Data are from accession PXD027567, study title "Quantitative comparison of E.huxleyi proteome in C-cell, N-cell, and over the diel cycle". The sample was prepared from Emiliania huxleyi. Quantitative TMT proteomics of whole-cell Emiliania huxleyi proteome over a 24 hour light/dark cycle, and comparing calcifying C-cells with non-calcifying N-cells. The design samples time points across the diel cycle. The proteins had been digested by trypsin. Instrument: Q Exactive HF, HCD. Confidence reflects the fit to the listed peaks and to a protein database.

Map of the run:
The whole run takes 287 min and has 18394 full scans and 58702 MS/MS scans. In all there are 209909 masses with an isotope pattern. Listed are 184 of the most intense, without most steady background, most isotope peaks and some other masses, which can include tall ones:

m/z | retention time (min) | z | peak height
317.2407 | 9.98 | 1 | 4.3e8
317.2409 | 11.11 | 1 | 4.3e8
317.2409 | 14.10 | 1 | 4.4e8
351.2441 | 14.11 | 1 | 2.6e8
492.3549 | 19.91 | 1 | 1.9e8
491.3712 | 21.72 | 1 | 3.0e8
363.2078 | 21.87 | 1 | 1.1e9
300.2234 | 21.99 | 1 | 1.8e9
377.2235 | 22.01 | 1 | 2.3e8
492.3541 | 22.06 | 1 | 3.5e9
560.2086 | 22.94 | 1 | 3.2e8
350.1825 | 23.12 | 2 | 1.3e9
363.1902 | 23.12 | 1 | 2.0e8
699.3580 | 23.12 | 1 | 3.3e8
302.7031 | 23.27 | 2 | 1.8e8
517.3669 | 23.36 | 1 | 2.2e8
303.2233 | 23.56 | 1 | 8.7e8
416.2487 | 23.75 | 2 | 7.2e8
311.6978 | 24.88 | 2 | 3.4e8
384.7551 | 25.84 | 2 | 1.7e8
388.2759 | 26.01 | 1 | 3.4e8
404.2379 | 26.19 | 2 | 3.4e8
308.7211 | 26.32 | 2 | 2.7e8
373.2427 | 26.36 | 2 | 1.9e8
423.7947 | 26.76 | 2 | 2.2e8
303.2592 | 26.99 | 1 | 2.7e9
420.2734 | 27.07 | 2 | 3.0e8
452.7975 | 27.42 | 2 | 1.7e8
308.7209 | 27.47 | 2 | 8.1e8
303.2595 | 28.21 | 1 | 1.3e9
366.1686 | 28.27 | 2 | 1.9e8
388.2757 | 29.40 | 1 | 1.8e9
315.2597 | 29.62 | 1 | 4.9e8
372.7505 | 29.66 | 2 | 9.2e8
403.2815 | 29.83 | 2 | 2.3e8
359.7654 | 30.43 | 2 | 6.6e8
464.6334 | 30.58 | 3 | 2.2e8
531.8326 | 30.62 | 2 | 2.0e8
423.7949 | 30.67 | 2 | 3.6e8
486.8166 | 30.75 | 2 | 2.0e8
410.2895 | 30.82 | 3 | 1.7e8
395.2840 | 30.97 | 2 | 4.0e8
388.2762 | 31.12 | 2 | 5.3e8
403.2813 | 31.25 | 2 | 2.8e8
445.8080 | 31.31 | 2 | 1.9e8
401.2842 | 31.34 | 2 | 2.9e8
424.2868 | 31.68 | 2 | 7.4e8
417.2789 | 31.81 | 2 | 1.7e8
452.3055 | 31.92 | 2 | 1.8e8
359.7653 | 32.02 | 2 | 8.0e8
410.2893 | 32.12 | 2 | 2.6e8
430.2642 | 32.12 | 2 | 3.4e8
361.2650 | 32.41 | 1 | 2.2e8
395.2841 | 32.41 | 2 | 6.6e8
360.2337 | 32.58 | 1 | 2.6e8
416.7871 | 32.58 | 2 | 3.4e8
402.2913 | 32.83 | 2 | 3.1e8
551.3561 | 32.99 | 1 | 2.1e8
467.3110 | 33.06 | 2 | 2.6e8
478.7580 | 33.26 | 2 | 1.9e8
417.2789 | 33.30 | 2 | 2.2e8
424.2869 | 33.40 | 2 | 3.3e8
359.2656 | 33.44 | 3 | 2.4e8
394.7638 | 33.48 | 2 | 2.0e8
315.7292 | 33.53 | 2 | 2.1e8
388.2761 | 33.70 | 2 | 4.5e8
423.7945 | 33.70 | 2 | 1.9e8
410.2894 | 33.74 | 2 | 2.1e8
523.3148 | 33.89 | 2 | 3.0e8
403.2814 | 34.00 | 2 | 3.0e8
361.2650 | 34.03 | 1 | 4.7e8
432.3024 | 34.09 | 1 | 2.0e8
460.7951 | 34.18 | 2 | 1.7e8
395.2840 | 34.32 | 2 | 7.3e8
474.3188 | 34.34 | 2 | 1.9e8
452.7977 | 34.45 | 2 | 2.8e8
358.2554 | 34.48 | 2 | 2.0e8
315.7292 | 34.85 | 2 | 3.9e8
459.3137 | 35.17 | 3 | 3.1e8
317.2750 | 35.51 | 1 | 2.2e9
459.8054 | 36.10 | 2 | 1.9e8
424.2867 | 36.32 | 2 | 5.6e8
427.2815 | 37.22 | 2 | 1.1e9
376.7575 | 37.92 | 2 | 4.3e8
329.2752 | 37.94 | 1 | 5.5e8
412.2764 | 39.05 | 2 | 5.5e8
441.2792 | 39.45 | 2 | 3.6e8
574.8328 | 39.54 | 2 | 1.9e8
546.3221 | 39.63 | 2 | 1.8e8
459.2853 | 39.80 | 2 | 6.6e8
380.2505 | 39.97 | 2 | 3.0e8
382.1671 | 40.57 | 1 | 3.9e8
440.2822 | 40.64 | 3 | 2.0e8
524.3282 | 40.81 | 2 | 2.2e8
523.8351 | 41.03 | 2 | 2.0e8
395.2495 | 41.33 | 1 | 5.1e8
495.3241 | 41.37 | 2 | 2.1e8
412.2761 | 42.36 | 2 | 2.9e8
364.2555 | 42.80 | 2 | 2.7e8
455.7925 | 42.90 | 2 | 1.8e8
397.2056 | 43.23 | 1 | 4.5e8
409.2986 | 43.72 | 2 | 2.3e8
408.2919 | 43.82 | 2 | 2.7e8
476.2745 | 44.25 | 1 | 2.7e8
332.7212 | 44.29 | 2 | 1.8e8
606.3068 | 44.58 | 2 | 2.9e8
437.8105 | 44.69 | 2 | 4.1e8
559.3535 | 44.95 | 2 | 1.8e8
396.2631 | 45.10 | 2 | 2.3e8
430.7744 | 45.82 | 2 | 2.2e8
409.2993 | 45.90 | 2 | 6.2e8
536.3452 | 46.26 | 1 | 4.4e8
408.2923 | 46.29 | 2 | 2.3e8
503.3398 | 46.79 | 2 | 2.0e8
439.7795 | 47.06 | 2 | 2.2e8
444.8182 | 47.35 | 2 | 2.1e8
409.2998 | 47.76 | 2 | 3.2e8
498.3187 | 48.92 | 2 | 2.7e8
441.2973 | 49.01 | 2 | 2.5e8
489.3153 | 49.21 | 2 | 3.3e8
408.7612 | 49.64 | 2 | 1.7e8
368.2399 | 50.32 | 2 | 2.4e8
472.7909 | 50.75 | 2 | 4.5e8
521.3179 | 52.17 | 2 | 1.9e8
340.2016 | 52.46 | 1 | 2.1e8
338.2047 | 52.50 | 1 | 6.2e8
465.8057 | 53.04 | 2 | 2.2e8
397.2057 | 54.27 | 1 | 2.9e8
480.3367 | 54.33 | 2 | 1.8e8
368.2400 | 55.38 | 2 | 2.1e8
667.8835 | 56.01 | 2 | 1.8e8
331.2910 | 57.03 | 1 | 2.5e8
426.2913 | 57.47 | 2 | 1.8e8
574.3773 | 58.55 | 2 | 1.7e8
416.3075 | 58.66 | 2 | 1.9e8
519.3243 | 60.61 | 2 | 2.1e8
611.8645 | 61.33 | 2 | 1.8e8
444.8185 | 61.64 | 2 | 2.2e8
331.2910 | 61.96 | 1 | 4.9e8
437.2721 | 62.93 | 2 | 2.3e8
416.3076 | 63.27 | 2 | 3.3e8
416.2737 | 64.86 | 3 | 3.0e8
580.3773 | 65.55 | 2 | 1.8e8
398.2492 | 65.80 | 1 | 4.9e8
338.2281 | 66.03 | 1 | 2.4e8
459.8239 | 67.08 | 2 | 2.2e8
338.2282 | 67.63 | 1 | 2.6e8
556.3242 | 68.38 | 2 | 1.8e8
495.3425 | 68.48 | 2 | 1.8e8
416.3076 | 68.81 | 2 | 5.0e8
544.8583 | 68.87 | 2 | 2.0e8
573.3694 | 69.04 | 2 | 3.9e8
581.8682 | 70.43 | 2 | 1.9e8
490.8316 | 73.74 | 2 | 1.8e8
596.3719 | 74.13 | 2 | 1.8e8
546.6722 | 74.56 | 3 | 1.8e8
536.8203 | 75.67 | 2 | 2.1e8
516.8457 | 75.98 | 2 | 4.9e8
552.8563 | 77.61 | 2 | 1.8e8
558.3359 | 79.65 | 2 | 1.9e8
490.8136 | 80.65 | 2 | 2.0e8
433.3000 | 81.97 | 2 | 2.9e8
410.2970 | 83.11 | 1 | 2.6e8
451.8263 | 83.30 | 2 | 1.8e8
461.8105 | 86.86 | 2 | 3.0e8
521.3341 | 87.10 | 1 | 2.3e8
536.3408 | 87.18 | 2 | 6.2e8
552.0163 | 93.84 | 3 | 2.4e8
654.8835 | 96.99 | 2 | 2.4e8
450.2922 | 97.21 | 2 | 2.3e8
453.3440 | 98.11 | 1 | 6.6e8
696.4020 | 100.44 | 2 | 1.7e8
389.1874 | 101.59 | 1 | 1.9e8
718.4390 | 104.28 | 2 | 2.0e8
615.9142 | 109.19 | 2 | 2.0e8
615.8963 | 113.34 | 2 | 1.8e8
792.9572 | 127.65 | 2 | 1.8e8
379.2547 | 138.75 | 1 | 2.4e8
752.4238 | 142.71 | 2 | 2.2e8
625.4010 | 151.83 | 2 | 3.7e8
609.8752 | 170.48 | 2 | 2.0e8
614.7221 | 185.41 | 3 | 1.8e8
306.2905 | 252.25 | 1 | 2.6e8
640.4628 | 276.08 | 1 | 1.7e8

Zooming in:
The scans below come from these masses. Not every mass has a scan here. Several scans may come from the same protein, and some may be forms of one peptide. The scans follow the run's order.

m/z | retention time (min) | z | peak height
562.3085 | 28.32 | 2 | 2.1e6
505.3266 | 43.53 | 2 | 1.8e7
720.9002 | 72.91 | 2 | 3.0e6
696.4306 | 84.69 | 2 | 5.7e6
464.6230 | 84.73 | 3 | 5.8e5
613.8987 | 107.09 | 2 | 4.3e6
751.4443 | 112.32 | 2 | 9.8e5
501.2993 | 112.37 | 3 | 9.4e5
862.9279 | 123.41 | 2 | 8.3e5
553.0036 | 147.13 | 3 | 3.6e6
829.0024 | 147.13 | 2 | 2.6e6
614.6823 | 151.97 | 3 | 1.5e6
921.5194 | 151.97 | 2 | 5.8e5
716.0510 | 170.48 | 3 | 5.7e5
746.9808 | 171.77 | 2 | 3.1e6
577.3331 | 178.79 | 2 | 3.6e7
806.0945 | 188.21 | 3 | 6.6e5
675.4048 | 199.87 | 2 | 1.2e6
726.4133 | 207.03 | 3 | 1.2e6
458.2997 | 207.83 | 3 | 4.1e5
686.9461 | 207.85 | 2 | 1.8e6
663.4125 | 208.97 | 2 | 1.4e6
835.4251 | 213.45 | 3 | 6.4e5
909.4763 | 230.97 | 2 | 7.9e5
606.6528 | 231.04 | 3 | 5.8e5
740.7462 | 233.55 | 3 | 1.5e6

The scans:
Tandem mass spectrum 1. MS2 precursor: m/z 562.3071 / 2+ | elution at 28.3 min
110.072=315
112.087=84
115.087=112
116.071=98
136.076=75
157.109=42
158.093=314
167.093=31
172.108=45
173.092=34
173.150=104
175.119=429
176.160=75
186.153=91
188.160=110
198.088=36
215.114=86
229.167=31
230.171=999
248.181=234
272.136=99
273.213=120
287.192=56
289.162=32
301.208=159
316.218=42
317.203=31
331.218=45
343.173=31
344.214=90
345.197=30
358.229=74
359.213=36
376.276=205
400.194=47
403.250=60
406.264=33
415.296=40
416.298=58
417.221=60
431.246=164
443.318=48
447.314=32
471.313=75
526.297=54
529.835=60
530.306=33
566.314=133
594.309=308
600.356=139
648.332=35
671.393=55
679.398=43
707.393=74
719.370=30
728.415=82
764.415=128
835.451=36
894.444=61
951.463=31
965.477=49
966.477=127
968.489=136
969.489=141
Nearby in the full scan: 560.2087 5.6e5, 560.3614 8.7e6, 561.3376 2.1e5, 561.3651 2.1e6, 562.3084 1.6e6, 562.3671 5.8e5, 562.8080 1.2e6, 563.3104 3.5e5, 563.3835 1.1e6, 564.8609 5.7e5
What each peak is: [(175.119, "y1+"), (289.162, "y3+"), (417.221, "y5+"), (530.306, "y6+"), (287.192, "b1+"), (344.214, "b2+"), (431.246, "b3+"), (594.309, "b4+"), (707.393, "b5+"), (764.415, "b6+"), (835.451, "b7+"), (157.109, "y1-H2O+"), (158.093, "y1-NH3+"), (215.114, "y2-NH3+"), (272.136, "y3-NH3+"), (343.173, "y4-NH3+"), (400.194, "y5-NH3+"), (316.218, "a2+"), (403.250, "a3+"), (566.314, "a4+"), (679.398, "a5+"), (112.087, "Imm-R-NH3"), (136.076, "Imm-Y"), (230.171, "intact tag")]
First choice: [TMT6plex]-GGSYIGAGGR
ID confidence: very high

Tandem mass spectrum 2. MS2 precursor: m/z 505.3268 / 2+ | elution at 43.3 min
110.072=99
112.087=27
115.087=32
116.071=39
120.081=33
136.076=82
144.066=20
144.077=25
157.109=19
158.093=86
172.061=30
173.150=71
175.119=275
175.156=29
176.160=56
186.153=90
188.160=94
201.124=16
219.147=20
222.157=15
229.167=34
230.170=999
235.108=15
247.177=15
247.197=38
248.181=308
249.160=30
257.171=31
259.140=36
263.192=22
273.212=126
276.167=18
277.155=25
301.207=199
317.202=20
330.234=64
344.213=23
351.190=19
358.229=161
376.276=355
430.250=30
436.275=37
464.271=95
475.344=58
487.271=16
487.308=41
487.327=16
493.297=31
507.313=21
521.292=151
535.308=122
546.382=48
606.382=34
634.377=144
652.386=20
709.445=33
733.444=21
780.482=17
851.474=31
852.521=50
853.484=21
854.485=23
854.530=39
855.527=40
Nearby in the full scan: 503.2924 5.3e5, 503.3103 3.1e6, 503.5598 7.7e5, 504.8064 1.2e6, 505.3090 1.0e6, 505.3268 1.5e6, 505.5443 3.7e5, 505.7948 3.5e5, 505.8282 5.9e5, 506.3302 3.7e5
What each peak is: no assignments
First choice: no confident match

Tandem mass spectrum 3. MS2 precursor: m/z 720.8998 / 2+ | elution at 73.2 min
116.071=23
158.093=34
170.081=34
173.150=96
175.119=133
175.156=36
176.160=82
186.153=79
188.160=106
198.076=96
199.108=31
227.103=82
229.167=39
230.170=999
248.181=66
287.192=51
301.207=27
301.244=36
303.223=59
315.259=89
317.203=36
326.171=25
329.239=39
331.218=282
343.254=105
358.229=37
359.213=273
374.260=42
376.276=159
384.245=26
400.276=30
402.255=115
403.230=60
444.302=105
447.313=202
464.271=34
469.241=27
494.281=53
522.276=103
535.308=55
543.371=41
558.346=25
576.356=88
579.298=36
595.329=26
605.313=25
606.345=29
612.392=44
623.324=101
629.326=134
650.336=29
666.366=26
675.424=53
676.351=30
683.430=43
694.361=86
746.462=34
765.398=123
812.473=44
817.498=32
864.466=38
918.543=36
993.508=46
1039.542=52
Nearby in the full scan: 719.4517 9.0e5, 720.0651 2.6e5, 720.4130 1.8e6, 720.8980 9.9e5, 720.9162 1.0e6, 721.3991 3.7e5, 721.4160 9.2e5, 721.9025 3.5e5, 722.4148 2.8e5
What each peak is: [(175.119, "y1+"), (403.230, "y3+"), (629.326, "y5+"), (1039.542, "y9+"), (331.218, "b1+"), (402.255, "b2+"), (612.392, "b4+"), (683.430, "b5+"), (812.473, "b6+"), (158.093, "y1-NH3+"), (384.245, "b2-H2O+"), (303.223, "a1+"), (374.260, "a2+"), (326.171, "int PEV"), (230.170, "intact tag")]
First choice: [TMT6plex]-TAPLAEPEVER
ID confidence: very high
Probable co-eluting peptide: [TMT6plex]-EYTAAVEAK[TMT6plex], 2+, precursor 720.41. Ions: y1+ 376.276, y2+ 447.313, b2+ 522.276, y3+ 576.356, b3+ 623.324, y4+ 675.424, b4+ 694.361, y5+ 746.462, b5+ 765.398, y6+ 817.498, b6+ 864.466, y7+ 918.543, b7+ 993.508

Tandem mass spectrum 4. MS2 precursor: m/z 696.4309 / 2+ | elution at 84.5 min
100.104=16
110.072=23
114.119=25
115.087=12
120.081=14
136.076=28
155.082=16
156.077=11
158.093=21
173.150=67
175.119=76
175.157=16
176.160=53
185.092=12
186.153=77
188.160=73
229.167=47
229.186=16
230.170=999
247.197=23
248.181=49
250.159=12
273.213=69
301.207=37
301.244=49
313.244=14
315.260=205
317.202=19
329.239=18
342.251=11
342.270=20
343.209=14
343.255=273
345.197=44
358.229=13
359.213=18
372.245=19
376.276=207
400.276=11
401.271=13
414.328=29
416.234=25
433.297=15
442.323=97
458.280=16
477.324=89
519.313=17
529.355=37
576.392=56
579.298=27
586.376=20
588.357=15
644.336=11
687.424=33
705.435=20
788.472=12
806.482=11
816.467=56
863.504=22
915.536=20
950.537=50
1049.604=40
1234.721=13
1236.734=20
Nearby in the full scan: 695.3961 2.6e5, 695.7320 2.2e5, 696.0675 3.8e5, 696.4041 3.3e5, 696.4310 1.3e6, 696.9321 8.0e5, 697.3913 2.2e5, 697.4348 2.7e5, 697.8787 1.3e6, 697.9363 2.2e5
What each peak is: [(376.276, "y1+"), (477.324, "y2+"), (576.392, "y3+"), (705.435, "y4+"), (806.482, "y5+"), (863.504, "y6+"), (950.537, "y7+"), (1049.604, "y8+"), (343.255, "b1+"), (442.323, "b2+"), (529.355, "b3+"), (586.376, "b4+"), (687.424, "b5+"), (816.467, "b6+"), (915.536, "b7+"), (788.472, "y5-H2O+"), (315.260, "a1+"), (414.328, "a2+"), (230.170, "intact tag")]
First choice: [TMT6plex]-IVSGTEVTK[TMT6plex]
ID confidence: very high

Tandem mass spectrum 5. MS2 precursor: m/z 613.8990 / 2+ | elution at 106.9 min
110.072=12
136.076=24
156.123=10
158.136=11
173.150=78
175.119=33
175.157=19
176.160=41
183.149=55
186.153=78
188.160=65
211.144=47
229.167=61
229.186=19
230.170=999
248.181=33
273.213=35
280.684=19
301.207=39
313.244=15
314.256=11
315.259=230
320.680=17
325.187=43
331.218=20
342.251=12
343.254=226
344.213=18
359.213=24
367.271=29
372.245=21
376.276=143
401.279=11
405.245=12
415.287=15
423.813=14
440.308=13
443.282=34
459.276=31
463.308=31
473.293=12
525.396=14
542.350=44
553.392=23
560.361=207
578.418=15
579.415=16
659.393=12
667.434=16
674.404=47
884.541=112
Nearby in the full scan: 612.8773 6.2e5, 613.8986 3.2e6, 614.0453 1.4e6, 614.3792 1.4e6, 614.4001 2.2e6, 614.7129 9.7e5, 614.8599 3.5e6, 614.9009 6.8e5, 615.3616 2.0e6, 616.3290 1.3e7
What each peak is: [(376.276, "y1+"), (463.308, "y2+"), (560.361, "y3+"), (674.404, "y4+"), (884.541, "y6+"), (343.254, "b1+"), (440.308, "b2+"), (553.392, "b3+"), (667.434, "b4+"), (542.350, "y3-H2O+"), (315.259, "a1+"), (525.396, "a3+"), (325.187, "int PLN"), (230.170, "intact tag")]
First choice: [TMT6plex]-LPLNPSK[TMT6plex]
ID confidence: high

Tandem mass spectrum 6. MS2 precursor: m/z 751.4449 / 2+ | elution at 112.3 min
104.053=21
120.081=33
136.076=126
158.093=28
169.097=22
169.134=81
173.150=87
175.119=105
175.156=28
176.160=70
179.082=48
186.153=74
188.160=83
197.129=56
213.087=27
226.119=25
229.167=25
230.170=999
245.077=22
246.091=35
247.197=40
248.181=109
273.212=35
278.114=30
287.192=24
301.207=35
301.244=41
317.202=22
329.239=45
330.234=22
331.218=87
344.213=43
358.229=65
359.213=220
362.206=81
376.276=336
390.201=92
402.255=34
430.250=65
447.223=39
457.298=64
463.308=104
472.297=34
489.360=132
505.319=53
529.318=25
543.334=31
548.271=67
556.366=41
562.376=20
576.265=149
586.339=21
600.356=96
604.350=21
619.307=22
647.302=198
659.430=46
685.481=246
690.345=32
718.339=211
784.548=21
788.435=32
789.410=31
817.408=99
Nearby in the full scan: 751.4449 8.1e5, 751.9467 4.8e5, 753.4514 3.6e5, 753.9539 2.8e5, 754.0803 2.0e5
What each peak is: [(376.276, "y1+"), (489.360, "y2+"), (685.481, "y4+"), (784.548, "y5+"), (390.201, "b1+"), (447.223, "b2+"), (576.265, "b3+"), (647.302, "b4+"), (718.339, "b5+"), (817.408, "b6+"), (362.206, "a1+"), (548.271, "a3+"), (619.307, "a4+"), (690.345, "a5+"), (789.410, "a6+"), (230.170, "intact tag")]
First choice: [TMT6plex]-C[Carbamidomethyl]GEAAVPVLK[TMT6plex]
ID confidence: very high

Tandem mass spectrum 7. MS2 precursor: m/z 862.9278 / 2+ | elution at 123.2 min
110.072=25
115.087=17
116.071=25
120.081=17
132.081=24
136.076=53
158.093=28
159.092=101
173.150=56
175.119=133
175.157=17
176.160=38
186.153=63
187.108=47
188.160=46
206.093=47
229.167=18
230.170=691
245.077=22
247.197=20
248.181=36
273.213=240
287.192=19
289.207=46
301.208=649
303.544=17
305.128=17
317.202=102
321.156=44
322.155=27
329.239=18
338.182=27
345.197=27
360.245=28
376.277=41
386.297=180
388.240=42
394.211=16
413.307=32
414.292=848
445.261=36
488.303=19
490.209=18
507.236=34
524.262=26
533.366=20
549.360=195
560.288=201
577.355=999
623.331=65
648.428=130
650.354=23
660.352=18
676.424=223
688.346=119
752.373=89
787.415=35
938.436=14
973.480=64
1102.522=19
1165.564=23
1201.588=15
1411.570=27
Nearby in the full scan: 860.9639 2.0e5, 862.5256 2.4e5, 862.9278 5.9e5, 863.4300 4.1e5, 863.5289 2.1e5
What each peak is: [(175.119, "y1+"), (338.182, "y2+"), (524.262, "y3+"), (623.331, "y4+"), (752.373, "y5+"), (938.436, "y7+"), (1165.564, "y9+"), (317.202, "b1+"), (388.240, "b2+"), (445.261, "b3+"), (560.288, "b4+"), (688.346, "b5+"), (787.415, "b6+"), (973.480, "b8+"), (1102.522, "b9+"), (1201.588, "b10+"), (158.093, "y1-NH3+"), (321.156, "y2-NH3+"), (507.236, "y3-NH3+"), (289.207, "a1+"), (360.245, "a2+"), (660.352, "a5+"), (136.076, "Imm-Y"), (159.092, "Imm-W"), (230.170, "intact tag")]
First choice: [TMT6plex]-SAGDQVADEVWYR
ID confidence: very high

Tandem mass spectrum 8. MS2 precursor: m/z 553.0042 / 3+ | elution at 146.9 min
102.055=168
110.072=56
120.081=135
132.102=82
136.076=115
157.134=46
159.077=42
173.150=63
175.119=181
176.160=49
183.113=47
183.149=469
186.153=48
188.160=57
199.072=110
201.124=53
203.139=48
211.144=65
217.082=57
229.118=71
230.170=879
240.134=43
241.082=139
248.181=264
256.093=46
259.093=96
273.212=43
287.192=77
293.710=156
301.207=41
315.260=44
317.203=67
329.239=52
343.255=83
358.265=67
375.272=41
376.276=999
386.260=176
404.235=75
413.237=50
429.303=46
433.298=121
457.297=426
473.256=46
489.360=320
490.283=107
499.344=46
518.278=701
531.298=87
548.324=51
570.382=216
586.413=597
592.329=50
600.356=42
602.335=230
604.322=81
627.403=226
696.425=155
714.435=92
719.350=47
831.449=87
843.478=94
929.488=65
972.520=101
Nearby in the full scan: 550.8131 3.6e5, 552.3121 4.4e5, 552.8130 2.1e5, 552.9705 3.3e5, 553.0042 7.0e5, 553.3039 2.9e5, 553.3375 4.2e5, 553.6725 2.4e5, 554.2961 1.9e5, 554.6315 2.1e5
What each peak is: [(376.276, "y1+"), (489.360, "y2+"), (586.413, "y3+"), (293.710, "y3++"), (287.192, "b1+"), (386.260, "b2+"), (457.297, "b3+"), (570.382, "b4+"), (627.403, "b5+"), (714.435, "b6+"), (843.478, "b7+"), (972.520, "b8+"), (696.425, "b6-H2O+"), (358.265, "a2+"), (429.303, "a3+"), (102.055, "Imm-E"), (230.170, "intact tag")]
First choice: [TMT6plex]-GVALGSEEVPIK[TMT6plex]
ID confidence: very high

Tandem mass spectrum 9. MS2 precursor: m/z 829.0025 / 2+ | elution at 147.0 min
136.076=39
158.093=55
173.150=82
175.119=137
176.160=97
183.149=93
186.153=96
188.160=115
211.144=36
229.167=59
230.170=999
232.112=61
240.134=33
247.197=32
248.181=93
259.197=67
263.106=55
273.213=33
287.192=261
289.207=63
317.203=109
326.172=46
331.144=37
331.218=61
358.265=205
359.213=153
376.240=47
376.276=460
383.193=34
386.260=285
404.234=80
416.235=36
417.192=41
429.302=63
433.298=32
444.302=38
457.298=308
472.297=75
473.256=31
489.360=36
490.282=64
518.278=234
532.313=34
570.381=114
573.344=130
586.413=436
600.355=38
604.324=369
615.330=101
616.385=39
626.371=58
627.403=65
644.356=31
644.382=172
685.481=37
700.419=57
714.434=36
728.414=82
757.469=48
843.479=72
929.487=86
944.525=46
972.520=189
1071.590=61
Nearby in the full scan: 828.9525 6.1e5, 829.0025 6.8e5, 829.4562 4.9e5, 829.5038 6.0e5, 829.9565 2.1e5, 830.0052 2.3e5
Same neutral mass as scan 8, at another charge and at about the same time. Recurring here: that scan's b4+, b5+, b6+, b7+, b8+, y1+, y2+ and y3+.
What each peak is: [(376.276, "y1+"), (489.360, "y2+"), (586.413, "y3+"), (685.481, "y4+"), (287.192, "b1+"), (386.260, "b2+"), (457.298, "b3+"), (570.381, "b4+"), (627.403, "b5+"), (714.434, "b6+"), (843.479, "b7+"), (972.520, "b8+"), (1071.590, "b9+"), (259.197, "a1+"), (358.265, "a2+"), (429.302, "a3+"), (944.525, "a8+"), (326.172, "int EVP"), (230.170, "intact tag")]
First choice: [TMT6plex]-GVALGSEEVPIK[TMT6plex]
ID confidence: very high

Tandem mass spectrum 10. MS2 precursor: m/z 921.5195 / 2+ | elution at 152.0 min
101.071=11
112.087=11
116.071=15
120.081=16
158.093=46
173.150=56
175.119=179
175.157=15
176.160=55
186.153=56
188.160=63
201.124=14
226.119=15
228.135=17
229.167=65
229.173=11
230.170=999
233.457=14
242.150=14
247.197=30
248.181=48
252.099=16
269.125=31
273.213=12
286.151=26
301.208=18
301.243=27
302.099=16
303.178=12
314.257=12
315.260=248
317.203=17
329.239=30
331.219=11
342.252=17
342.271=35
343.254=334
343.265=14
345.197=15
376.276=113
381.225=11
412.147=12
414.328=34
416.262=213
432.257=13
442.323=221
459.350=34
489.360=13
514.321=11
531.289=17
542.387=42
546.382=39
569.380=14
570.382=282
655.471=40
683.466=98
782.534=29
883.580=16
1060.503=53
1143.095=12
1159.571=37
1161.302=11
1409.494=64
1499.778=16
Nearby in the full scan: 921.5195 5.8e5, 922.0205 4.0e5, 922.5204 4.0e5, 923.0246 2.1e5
What each peak is: [(175.119, "y1+"), (303.178, "y2+"), (416.262, "y3+"), (531.289, "y4+"), (1060.503, "y9+"), (1159.571, "y10+"), (1499.778, "y13+"), (343.254, "b1+"), (442.323, "b2+"), (570.382, "b3+"), (683.466, "b4+"), (782.534, "b5+"), (883.580, "b6+"), (158.093, "y1-NH3+"), (286.151, "y2-NH3+"), (315.260, "a1+"), (414.328, "a2+"), (542.387, "a3+"), (655.471, "a4+"), (201.124, "int VT"), (228.135, "int VQ"), (242.150, "int QI"), (302.099, "int GED"), (101.071, "Imm-Q"), (112.087, "Imm-R-NH3"), (230.170, "intact tag")]
First choice: [TMT6plex]-IVQIVTNQGEDLQR
ID confidence: very high

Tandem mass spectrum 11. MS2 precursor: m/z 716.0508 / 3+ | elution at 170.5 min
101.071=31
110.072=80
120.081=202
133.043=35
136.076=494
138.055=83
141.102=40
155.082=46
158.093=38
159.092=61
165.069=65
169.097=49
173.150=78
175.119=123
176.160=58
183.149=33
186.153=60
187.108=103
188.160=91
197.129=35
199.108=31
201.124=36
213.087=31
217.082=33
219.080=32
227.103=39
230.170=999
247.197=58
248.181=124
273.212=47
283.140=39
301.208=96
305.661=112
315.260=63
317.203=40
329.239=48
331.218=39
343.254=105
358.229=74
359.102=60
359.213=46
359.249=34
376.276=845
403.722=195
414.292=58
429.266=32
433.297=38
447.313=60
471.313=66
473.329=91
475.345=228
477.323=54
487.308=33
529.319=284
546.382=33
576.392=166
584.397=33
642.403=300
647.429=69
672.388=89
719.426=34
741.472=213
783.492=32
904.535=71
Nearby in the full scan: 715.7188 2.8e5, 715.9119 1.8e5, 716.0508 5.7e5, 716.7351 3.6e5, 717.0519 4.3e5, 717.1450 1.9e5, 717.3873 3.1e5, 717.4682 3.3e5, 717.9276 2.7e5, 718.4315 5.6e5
What each peak is: [(376.276, "y1+"), (475.345, "y2+"), (576.392, "y3+"), (647.429, "y4+"), (301.208, "b1+"), (414.292, "b2+"), (529.319, "b3+"), (642.403, "b4+"), (741.472, "b5+"), (904.535, "b6+"), (359.249, "y1-NH3+"), (273.212, "a1+"), (201.124, "int TV"), (217.082, "int DT"), (219.080, "int AM[Oxidation]"), (133.043, "Imm-C(cam)"), (136.076, "Imm-Y"), (230.170, "intact tag")]
First choice: [TMT6plex]-ALDLVYAM[Oxidation]C[Carbamidomethyl]DTATVK[TMT6plex] isolated at M+1
ID confidence: very high

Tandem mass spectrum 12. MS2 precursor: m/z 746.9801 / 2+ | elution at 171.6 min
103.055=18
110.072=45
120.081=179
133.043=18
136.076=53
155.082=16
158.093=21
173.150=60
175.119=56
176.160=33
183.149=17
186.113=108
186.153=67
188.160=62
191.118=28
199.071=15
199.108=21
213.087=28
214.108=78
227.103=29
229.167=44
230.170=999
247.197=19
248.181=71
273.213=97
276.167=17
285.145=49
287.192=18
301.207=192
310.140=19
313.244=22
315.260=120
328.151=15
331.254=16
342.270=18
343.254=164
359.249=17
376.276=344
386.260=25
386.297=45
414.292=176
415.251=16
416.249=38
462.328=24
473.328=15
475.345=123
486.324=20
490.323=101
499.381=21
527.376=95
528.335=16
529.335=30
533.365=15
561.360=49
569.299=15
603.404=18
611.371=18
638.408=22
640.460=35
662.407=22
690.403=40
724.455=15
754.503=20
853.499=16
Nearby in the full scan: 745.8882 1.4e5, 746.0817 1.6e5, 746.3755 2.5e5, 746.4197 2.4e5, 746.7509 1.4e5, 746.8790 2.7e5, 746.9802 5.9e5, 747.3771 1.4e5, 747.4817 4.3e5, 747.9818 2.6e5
What each peak is: [(376.276, "y1+"), (475.345, "y2+"), (638.408, "y3+"), (853.499, "y5+"), (301.207, "b1+"), (414.292, "b2+"), (527.376, "b3+"), (640.460, "b4+"), (754.503, "b5+"), (359.249, "y1-NH3+"), (273.213, "a1+"), (386.297, "a2+"), (499.381, "a3+"), (136.076, "Imm-Y"), (230.170, "intact tag")]
First choice: [TMT6plex]-ALLLNTYVK[TMT6plex]
ID confidence: high

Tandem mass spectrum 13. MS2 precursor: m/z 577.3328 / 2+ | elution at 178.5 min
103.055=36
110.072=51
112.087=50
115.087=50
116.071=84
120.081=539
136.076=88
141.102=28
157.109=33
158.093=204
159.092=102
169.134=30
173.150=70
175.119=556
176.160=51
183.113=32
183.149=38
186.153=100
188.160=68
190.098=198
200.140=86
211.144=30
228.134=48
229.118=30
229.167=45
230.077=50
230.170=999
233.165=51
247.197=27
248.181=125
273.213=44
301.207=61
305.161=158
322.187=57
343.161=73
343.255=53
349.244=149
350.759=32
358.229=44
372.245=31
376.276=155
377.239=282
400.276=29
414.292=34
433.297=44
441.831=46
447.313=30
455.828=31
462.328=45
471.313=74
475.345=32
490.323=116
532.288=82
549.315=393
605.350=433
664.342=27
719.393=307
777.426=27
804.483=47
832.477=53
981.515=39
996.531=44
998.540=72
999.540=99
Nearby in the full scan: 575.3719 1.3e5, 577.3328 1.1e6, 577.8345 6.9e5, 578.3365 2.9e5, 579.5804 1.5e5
What each peak is: no assignments
First choice: none found

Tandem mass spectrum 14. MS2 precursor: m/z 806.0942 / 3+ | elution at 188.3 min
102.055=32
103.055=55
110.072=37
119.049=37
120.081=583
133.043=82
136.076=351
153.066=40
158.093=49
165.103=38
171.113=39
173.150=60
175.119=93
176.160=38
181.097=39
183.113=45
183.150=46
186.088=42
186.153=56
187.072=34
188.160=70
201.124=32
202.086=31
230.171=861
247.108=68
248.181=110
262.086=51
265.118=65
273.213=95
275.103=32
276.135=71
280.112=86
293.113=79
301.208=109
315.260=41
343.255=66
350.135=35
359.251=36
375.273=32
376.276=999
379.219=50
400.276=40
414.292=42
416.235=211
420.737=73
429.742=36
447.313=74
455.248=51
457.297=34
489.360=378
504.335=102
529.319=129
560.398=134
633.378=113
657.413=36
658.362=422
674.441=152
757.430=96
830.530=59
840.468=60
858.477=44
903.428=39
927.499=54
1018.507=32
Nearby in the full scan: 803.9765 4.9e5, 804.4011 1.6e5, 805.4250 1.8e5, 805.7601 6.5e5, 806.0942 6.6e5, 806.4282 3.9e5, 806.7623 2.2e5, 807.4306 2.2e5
What each peak is: [(376.276, "y1+"), (489.360, "y2+"), (560.398, "y3+"), (674.441, "y4+"), (830.530, "y6+"), (301.208, "b1+"), (416.235, "b2+"), (529.319, "b3+"), (658.362, "b4+"), (757.430, "b5+"), (858.477, "b6+"), (1018.507, "b7+"), (359.251, "y1-NH3+"), (657.413, "y4-NH3+"), (840.468, "b6-H2O+"), (273.213, "a1+"), (158.093, "int NA-CO"), (183.113, "int VT-H2O"), (186.088, "int NA"), (187.072, "int EG"), (201.124, "int VT"), (262.086, "int TC[Carbamidomethyl]"), (265.118, "int YE-CO"), (275.103, "int YE-H2O"), (276.135, "int FQ"), (293.113, "int YE"), (350.135, "int YEG"), (102.055, "Imm-E"), (120.081, "Imm-F"), (133.043, "Imm-C(cam)"), (136.076, "Imm-Y"), (230.171, "intact tag")]
First choice: [TMT6plex]-ADIEVTC[Carbamidomethyl]FQYEGVNAIK[TMT6plex] isolated at M+1
ID confidence: very high

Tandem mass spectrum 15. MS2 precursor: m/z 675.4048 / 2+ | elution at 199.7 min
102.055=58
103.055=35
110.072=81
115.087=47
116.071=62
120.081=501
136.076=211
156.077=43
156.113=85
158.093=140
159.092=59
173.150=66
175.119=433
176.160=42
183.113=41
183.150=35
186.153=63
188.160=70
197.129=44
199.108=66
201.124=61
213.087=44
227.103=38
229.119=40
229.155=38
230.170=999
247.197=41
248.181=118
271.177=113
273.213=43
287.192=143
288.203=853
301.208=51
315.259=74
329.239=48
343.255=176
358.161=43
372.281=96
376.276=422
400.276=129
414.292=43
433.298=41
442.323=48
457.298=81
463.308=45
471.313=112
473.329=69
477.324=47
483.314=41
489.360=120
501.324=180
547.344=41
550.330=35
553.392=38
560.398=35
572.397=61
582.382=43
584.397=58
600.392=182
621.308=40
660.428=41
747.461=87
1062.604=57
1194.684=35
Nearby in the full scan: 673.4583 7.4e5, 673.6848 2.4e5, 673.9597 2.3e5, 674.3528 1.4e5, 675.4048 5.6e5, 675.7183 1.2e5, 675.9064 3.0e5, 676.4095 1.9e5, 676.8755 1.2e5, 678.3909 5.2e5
What each peak is: [(175.119, "y1+"), (288.203, "y2+"), (287.192, "b1+"), (400.276, "b2+"), (501.324, "b3+"), (600.392, "b4+"), (747.461, "b5+"), (1062.604, "b8+"), (158.093, "y1-NH3+"), (271.177, "y2-NH3+"), (483.314, "b3-H2O+"), (582.382, "b4-H2O+"), (372.281, "a2+"), (473.329, "a3+"), (572.397, "a4+"), (183.113, "int TV-H2O"), (201.124, "int TV"), (229.119, "int DL"), (120.081, "Imm-F"), (230.170, "intact tag")]
First choice: [TMT6plex]-GLTVFISDLR
ID confidence: very high

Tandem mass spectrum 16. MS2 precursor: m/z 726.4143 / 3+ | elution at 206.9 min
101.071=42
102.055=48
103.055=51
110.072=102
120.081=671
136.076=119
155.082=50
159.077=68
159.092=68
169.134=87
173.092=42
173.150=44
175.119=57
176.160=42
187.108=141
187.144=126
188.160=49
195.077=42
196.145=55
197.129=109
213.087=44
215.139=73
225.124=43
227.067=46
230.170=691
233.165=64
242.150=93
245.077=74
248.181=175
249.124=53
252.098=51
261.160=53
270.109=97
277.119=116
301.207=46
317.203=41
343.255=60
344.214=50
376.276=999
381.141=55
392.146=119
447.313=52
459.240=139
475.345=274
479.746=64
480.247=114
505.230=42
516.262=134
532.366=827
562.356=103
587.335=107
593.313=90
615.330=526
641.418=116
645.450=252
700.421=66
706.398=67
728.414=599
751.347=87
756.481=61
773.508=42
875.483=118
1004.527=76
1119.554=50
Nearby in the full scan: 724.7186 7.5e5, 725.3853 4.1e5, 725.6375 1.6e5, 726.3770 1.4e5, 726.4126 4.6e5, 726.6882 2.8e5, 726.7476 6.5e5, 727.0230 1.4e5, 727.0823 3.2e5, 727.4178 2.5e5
What each peak is: [(376.276, "y1+"), (475.345, "y2+"), (532.366, "y3+"), (645.450, "y4+"), (773.508, "y5+"), (344.214, "b1+"), (459.240, "b2+"), (516.262, "b3+"), (615.330, "b4+"), (728.414, "b5+"), (875.483, "b6+"), (1004.527, "b7+"), (1119.554, "b8+"), (756.481, "y5-NH3+"), (587.335, "a4+"), (700.421, "a5+"), (155.082, "int AT-H2O"), (173.092, "int AT"), (187.144, "int TL-CO"), (197.129, "int TL-H2O"), (215.139, "int TL"), (227.067, "int ED-H2O"), (233.165, "int LF-CO"), (242.150, "int LQ"), (245.077, "int ED"), (249.124, "int FE-CO"), (261.160, "int LF"), (277.119, "int FE"), (392.146, "int FED"), (505.230, "int LFED"), (101.071, "Imm-Q"), (102.055, "Imm-E"), (120.081, "Imm-F"), (230.170, "intact tag")]
First choice: [TMT6plex]-NDGVLFEDATLQIGVK[TMT6plex]
ID confidence: very high

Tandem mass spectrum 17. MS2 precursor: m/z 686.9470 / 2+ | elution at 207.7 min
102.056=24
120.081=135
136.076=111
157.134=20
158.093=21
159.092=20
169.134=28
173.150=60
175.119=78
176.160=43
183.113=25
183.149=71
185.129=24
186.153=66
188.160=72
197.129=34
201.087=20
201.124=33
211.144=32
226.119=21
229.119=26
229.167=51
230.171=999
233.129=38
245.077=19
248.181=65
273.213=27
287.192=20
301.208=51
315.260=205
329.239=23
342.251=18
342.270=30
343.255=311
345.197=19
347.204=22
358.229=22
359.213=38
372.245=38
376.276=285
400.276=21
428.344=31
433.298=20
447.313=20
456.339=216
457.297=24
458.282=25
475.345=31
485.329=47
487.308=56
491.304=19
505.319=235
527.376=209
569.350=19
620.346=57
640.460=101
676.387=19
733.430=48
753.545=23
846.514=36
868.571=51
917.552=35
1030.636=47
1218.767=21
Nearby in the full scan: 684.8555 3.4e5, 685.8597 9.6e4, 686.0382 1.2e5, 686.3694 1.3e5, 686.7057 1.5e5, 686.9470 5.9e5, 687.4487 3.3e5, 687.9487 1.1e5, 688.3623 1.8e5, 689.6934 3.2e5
What each peak is: [(376.276, "y1+"), (505.319, "y2+"), (620.346, "y3+"), (733.430, "y4+"), (846.514, "y5+"), (917.552, "y6+"), (1030.636, "y7+"), (343.255, "b1+"), (456.339, "b2+"), (527.376, "b3+"), (640.460, "b4+"), (753.545, "b5+"), (868.571, "b6+"), (487.308, "y2-H2O+"), (315.260, "a1+"), (428.344, "a2+"), (157.134, "int LA-CO"), (185.129, "int LA"), (201.124, "int LD-CO"), (229.119, "int LD"), (245.077, "int DE"), (102.056, "Imm-E"), (230.171, "intact tag")]
First choice: [TMT6plex]-ILALLDEK[TMT6plex]
ID confidence: very high

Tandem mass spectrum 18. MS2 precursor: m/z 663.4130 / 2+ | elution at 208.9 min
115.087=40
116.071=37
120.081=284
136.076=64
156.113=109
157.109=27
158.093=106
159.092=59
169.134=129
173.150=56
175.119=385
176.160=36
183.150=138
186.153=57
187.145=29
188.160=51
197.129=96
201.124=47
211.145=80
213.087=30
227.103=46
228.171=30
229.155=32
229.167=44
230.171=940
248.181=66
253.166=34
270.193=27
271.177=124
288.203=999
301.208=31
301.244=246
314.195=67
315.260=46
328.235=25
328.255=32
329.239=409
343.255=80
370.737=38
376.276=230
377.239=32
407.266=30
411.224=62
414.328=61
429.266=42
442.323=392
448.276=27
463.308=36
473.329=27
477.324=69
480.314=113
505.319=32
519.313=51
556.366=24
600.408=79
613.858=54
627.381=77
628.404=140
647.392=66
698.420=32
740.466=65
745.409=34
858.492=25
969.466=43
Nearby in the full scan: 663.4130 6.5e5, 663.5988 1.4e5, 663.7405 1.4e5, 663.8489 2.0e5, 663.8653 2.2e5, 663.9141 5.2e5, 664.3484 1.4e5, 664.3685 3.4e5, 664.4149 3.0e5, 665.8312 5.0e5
What each peak is: [(175.119, "y1+"), (288.203, "y2+"), (698.420, "y6+"), (329.239, "b1+"), (442.323, "b2+"), (628.404, "b3+"), (157.109, "y1-H2O+"), (158.093, "y1-NH3+"), (270.193, "y2-H2O+"), (271.177, "y2-NH3+"), (301.244, "a1+"), (414.328, "a2+"), (600.408, "a3+"), (169.134, "int PV-CO"), (197.129, "int PV"), (411.224, "int PVVD"), (159.092, "Imm-W"), (230.171, "intact tag")]
First choice: [TMT6plex]-VLWPVVDLR
ID confidence: very high

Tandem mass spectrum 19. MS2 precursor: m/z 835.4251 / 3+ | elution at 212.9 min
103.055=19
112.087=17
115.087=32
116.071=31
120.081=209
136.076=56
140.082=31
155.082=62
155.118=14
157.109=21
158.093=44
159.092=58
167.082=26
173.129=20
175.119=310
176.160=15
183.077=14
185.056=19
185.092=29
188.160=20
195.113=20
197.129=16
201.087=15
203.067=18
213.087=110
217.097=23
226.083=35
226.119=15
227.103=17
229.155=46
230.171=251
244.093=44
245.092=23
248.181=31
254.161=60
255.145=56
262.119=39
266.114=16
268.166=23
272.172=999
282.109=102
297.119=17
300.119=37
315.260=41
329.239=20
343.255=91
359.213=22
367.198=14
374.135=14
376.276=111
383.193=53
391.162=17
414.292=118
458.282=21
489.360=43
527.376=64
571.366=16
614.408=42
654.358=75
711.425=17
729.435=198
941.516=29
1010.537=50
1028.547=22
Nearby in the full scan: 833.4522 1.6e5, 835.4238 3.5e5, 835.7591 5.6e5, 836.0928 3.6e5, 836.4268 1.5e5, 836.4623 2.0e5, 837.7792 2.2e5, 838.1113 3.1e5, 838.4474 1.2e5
What each peak is: [(175.119, "y1+"), (272.172, "y2+"), (654.358, "y6+"), (343.255, "b1+"), (414.292, "b2+"), (527.376, "b3+"), (614.408, "b4+"), (729.435, "b5+"), (941.516, "b7+"), (1028.547, "b8+"), (157.109, "y1-H2O+"), (158.093, "y1-NH3+"), (254.161, "y2-H2O+"), (255.145, "y2-NH3+"), (711.425, "b5-H2O+"), (1010.537, "b8-H2O+"), (315.260, "a1+"), (155.082, "int PG"), (183.077, "int EA-H2O"), (185.056, "int SD-H2O"), (185.092, "int DP-CO"), (201.087, "int EA"), (203.067, "int SD"), (213.087, "int DP"), (226.083, "int NE-H2O"), (244.093, "int NE"), (262.119, "int FN"), (268.166, "int PGL"), (282.109, "int SDP-H2O"), (300.119, "int SDP"), (383.193, "int PGLD"), (391.162, "int FNE"), (112.087, "Imm-R-NH3"), (120.081, "Imm-F"), (230.171, "intact tag")]
First choice: [TMT6plex]-LAISDPDSIFNEATM[Oxidation]PGLDPR
ID confidence: very high

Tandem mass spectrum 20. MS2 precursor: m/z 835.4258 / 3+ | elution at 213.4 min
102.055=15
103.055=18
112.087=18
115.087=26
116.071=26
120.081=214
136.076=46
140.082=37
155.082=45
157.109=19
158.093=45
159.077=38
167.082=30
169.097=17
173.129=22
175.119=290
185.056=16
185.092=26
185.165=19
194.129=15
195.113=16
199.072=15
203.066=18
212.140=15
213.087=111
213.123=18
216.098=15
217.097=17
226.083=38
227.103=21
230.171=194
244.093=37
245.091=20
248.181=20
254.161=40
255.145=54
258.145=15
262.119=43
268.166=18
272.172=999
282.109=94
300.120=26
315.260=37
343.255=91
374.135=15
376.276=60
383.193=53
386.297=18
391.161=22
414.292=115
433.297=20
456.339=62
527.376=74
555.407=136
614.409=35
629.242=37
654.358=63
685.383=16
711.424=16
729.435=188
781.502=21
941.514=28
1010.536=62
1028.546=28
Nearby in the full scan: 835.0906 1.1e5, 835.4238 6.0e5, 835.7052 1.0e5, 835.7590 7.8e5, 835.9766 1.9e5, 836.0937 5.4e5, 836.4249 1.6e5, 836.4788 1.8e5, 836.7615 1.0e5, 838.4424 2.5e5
Same precursor as scan 19. The peaks in common include scan 19's b3+, b4+, b5+, b7+, b8+, y1+, y2+ and y6+.
What each peak is: [(175.119, "y1+"), (272.172, "y2+"), (654.358, "y6+"), (343.255, "b1+"), (414.292, "b2+"), (527.376, "b3+"), (614.409, "b4+"), (729.435, "b5+"), (941.514, "b7+"), (1028.546, "b8+"), (157.109, "y1-H2O+"), (158.093, "y1-NH3+"), (254.161, "y2-H2O+"), (255.145, "y2-NH3+"), (711.424, "b5-H2O+"), (1010.536, "b8-H2O+"), (315.260, "a1+"), (386.297, "a2+"), (155.082, "int PG"), (185.056, "int SD-H2O"), (185.092, "int DP-CO"), (203.066, "int SD"), (213.087, "int DP"), (216.098, "int NE-CO"), (226.083, "int NE-H2O"), (244.093, "int NE"), (262.119, "int FN"), (268.166, "int PGL"), (282.109, "int SDP-H2O"), (300.120, "int SDP"), (383.193, "int PGLD"), (391.161, "int FNE"), (102.055, "Imm-E"), (112.087, "Imm-R-NH3"), (120.081, "Imm-F"), (230.171, "intact tag")]
First choice: [TMT6plex]-LAISDPDSIFNEATM[Oxidation]PGLDPR
ID confidence: very high

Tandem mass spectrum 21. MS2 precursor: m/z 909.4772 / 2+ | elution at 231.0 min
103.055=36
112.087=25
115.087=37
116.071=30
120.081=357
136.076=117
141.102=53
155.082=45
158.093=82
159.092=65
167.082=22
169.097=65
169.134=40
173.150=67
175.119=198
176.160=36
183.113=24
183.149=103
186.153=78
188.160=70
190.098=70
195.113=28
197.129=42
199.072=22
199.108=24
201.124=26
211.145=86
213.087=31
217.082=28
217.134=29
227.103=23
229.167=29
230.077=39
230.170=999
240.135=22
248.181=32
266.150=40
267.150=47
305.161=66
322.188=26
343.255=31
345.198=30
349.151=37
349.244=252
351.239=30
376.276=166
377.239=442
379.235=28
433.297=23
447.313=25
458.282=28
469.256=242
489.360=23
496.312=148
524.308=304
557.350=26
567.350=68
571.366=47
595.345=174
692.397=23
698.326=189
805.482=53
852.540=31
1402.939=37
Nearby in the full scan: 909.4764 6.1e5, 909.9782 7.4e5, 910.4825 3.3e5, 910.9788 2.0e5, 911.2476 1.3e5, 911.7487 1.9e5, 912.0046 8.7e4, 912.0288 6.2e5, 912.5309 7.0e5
What each peak is: [(175.119, "y1+"), (322.188, "y2+"), (469.256, "y3+"), (698.326, "y6+"), (377.239, "b1+"), (524.308, "b2+"), (595.345, "b3+"), (692.397, "b4+"), (805.482, "b5+"), (158.093, "y1-NH3+"), (305.161, "y2-NH3+"), (349.244, "a1+"), (496.312, "a2+"), (567.350, "a3+"), (141.102, "int AP-CO"), (169.097, "int AP"), (183.113, "int VT-H2O"), (183.149, "int PL-CO"), (199.072, "int TD-H2O"), (201.124, "int VT"), (211.145, "int PL"), (217.082, "int TD"), (230.077, "int DGG"), (112.087, "Imm-R-NH3"), (120.081, "Imm-F"), (230.170, "intact tag")]
First choice: [TMT6plex]-FFAPLVTDGGDFFR
ID confidence: very high

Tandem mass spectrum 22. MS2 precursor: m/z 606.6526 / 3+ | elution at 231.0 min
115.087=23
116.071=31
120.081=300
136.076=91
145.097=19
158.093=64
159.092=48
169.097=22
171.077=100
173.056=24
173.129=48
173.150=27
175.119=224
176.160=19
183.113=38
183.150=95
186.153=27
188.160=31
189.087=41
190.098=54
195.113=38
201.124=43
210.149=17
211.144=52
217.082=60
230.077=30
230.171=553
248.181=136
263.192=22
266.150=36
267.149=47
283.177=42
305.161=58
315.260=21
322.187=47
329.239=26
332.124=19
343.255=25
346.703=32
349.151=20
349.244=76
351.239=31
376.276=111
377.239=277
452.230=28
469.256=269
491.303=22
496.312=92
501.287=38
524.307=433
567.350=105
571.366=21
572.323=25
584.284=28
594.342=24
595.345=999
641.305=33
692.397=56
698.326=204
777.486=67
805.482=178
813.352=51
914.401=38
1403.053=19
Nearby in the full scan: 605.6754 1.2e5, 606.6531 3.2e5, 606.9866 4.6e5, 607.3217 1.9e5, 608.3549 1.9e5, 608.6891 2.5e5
The same neutral mass as scan 21, at another charge and at about the same time. The peaks in common include that scan's b2+, b3+, b4+, b5+, y1+, y2+, y3+ and y6+.
What each peak is: [(175.119, "y1+"), (322.187, "y2+"), (469.256, "y3+"), (584.284, "y4+"), (641.305, "y5+"), (698.326, "y6+"), (813.352, "y7+"), (914.401, "y8+"), (377.239, "b1+"), (524.307, "b2+"), (595.345, "b3+"), (692.397, "b4+"), (805.482, "b5+"), (158.093, "y1-NH3+"), (305.161, "y2-NH3+"), (452.230, "y3-NH3+"), (349.244, "a1+"), (496.312, "a2+"), (567.350, "a3+"), (777.486, "a5+"), (169.097, "int AP"), (173.056, "int DG"), (173.129, "int VT-CO"), (183.113, "int VT-H2O"), (183.150, "int PL-CO"), (189.087, "int TD-CO"), (201.124, "int VT"), (211.144, "int PL"), (217.082, "int TD"), (230.077, "int DGG"), (120.081, "Imm-F"), (230.171, "intact tag")]
First choice: [TMT6plex]-FFAPLVTDGGDFFR
ID confidence: very high

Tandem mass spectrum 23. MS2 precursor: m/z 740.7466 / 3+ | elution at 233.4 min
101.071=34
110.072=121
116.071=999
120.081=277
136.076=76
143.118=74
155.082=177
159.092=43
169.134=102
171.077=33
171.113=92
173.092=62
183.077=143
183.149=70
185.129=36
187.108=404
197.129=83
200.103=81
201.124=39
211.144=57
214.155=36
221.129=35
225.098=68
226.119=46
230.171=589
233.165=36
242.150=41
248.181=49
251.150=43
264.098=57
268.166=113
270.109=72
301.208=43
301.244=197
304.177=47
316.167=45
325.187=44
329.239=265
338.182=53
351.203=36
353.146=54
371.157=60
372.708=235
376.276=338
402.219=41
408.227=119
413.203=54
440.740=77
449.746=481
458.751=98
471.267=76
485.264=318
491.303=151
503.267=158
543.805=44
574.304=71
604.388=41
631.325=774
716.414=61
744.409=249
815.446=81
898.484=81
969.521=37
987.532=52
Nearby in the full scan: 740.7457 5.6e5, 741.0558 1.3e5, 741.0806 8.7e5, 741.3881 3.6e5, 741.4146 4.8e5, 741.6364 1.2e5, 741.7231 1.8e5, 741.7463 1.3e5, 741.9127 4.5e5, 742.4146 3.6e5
What each peak is: [(116.071, "y1+"), (187.108, "y2+"), (301.208, "b1+"), (503.267, "b3+"), (574.304, "b4+"), (631.325, "b5+"), (744.409, "b6+"), (815.446, "b7+"), (987.532, "b9+"), (898.484, "b8-H2O+"), (969.521, "b9-H2O+"), (716.414, "a6+"), (242.150, "int AGL"), (338.182, "int SHL"), (101.071, "Imm-Q"), (110.072, "Imm-H"), (230.171, "intact tag")]
First choice: [TMT6plex]-ASDAGLATAVAQIVQSHLAAP
ID confidence: high

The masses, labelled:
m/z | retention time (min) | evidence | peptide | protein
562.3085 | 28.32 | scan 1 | [TMT6plex]-GGSYIGAGGR | S1 motif domain-containing protein (R1EJA0)
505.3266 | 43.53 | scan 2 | unknown | -
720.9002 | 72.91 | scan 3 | [TMT6plex]-TAPLAEPEVER | AP2A-1
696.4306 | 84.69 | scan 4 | [TMT6plex]-IVSGTEVTK[TMT6plex] | AP2A-1
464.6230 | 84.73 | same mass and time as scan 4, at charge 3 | [TMT6plex]-IVSGTEVTK[TMT6plex] | AP2A-1
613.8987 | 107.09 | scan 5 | [TMT6plex]-LPLNPSK[TMT6plex] | AP2A-1
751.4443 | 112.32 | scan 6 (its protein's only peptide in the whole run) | [TMT6plex]-C[Carbamidomethyl]GEAAVPVLK[TMT6plex] | Amino acid transporter transmembrane domain-containing protein (R1FVA3) (rests on one peptide)
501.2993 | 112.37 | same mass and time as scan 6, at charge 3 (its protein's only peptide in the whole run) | [TMT6plex]-C[Carbamidomethyl]GEAAVPVLK[TMT6plex] | Amino acid transporter transmembrane domain-containing protein (R1FVA3) (rests on one peptide)
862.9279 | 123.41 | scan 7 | [TMT6plex]-SAGDQVADEVWYR | AP2A-1
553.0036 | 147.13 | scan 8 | [TMT6plex]-GVALGSEEVPIK[TMT6plex] | S1 motif domain-containing protein (R1EJA0)
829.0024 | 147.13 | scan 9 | [TMT6plex]-GVALGSEEVPIK[TMT6plex] | S1 motif domain-containing protein (R1EJA0)
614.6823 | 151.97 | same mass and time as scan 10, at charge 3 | [TMT6plex]-IVQIVTNQGEDLQR | AP2A-1
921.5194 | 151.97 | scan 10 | [TMT6plex]-IVQIVTNQGEDLQR | AP2A-1
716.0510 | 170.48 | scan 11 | [TMT6plex]-ALDLVYAM[Oxidation]C[Carbamidomethyl]DTATVK[TMT6plex] isolated at M+1 | AP2A-1
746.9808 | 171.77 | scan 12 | [TMT6plex]-ALLLNTYVK[TMT6plex] | AP2A-1
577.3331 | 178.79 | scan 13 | unknown | -
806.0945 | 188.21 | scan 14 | [TMT6plex]-ADIEVTC[Carbamidomethyl]FQYEGVNAIK[TMT6plex] isolated at M+1 | S1 motif domain-containing protein (R1EJA0)
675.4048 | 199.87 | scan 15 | [TMT6plex]-GLTVFISDLR | AP2A-1
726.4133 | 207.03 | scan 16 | [TMT6plex]-NDGVLFEDATLQIGVK[TMT6plex] | AP2A-1
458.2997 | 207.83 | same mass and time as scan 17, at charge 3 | [TMT6plex]-ILALLDEK[TMT6plex] | AP2A-1
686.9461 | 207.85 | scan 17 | [TMT6plex]-ILALLDEK[TMT6plex] | AP2A-1
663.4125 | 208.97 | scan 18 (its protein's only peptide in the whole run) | [TMT6plex]-VLWPVVDLR | Uncharacterized protein (R1DN57) (rests on one peptide)
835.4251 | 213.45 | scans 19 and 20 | [TMT6plex]-LAISDPDSIFNEATM[Oxidation]PGLDPR | S1 motif domain-containing protein (R1EJA0)
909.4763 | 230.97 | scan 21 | [TMT6plex]-FFAPLVTDGGDFFR | AP2A-1
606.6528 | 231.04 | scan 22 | [TMT6plex]-FFAPLVTDGGDFFR | AP2A-1
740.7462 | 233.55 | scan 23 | [TMT6plex]-ASDAGLATAVAQIVQSHLAAP | AP2A-1

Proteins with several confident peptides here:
- Scans 1, 8, 9, 14, 19 and 20: 4 peptides of S1 motif domain-containing protein (EMIHUDRAFT_366908, R1EJA0). These scans cover residues 27-36, 176-196, 218-234 and 240-251 of its 328 residues.
- Scans 3, 4, 5, 7, 10, 11, 12, 15, 16, 17, 21, 22 and 23: 12 peptides of AP-2 complex subunit alpha (AP2A-1, R1EHE0). These scans cover residues 3-12, 183-190, 277-285, 376-390, 439-465, 528-536, 752-767, 854-874, 892-902 and 962-982 of its 982 residues.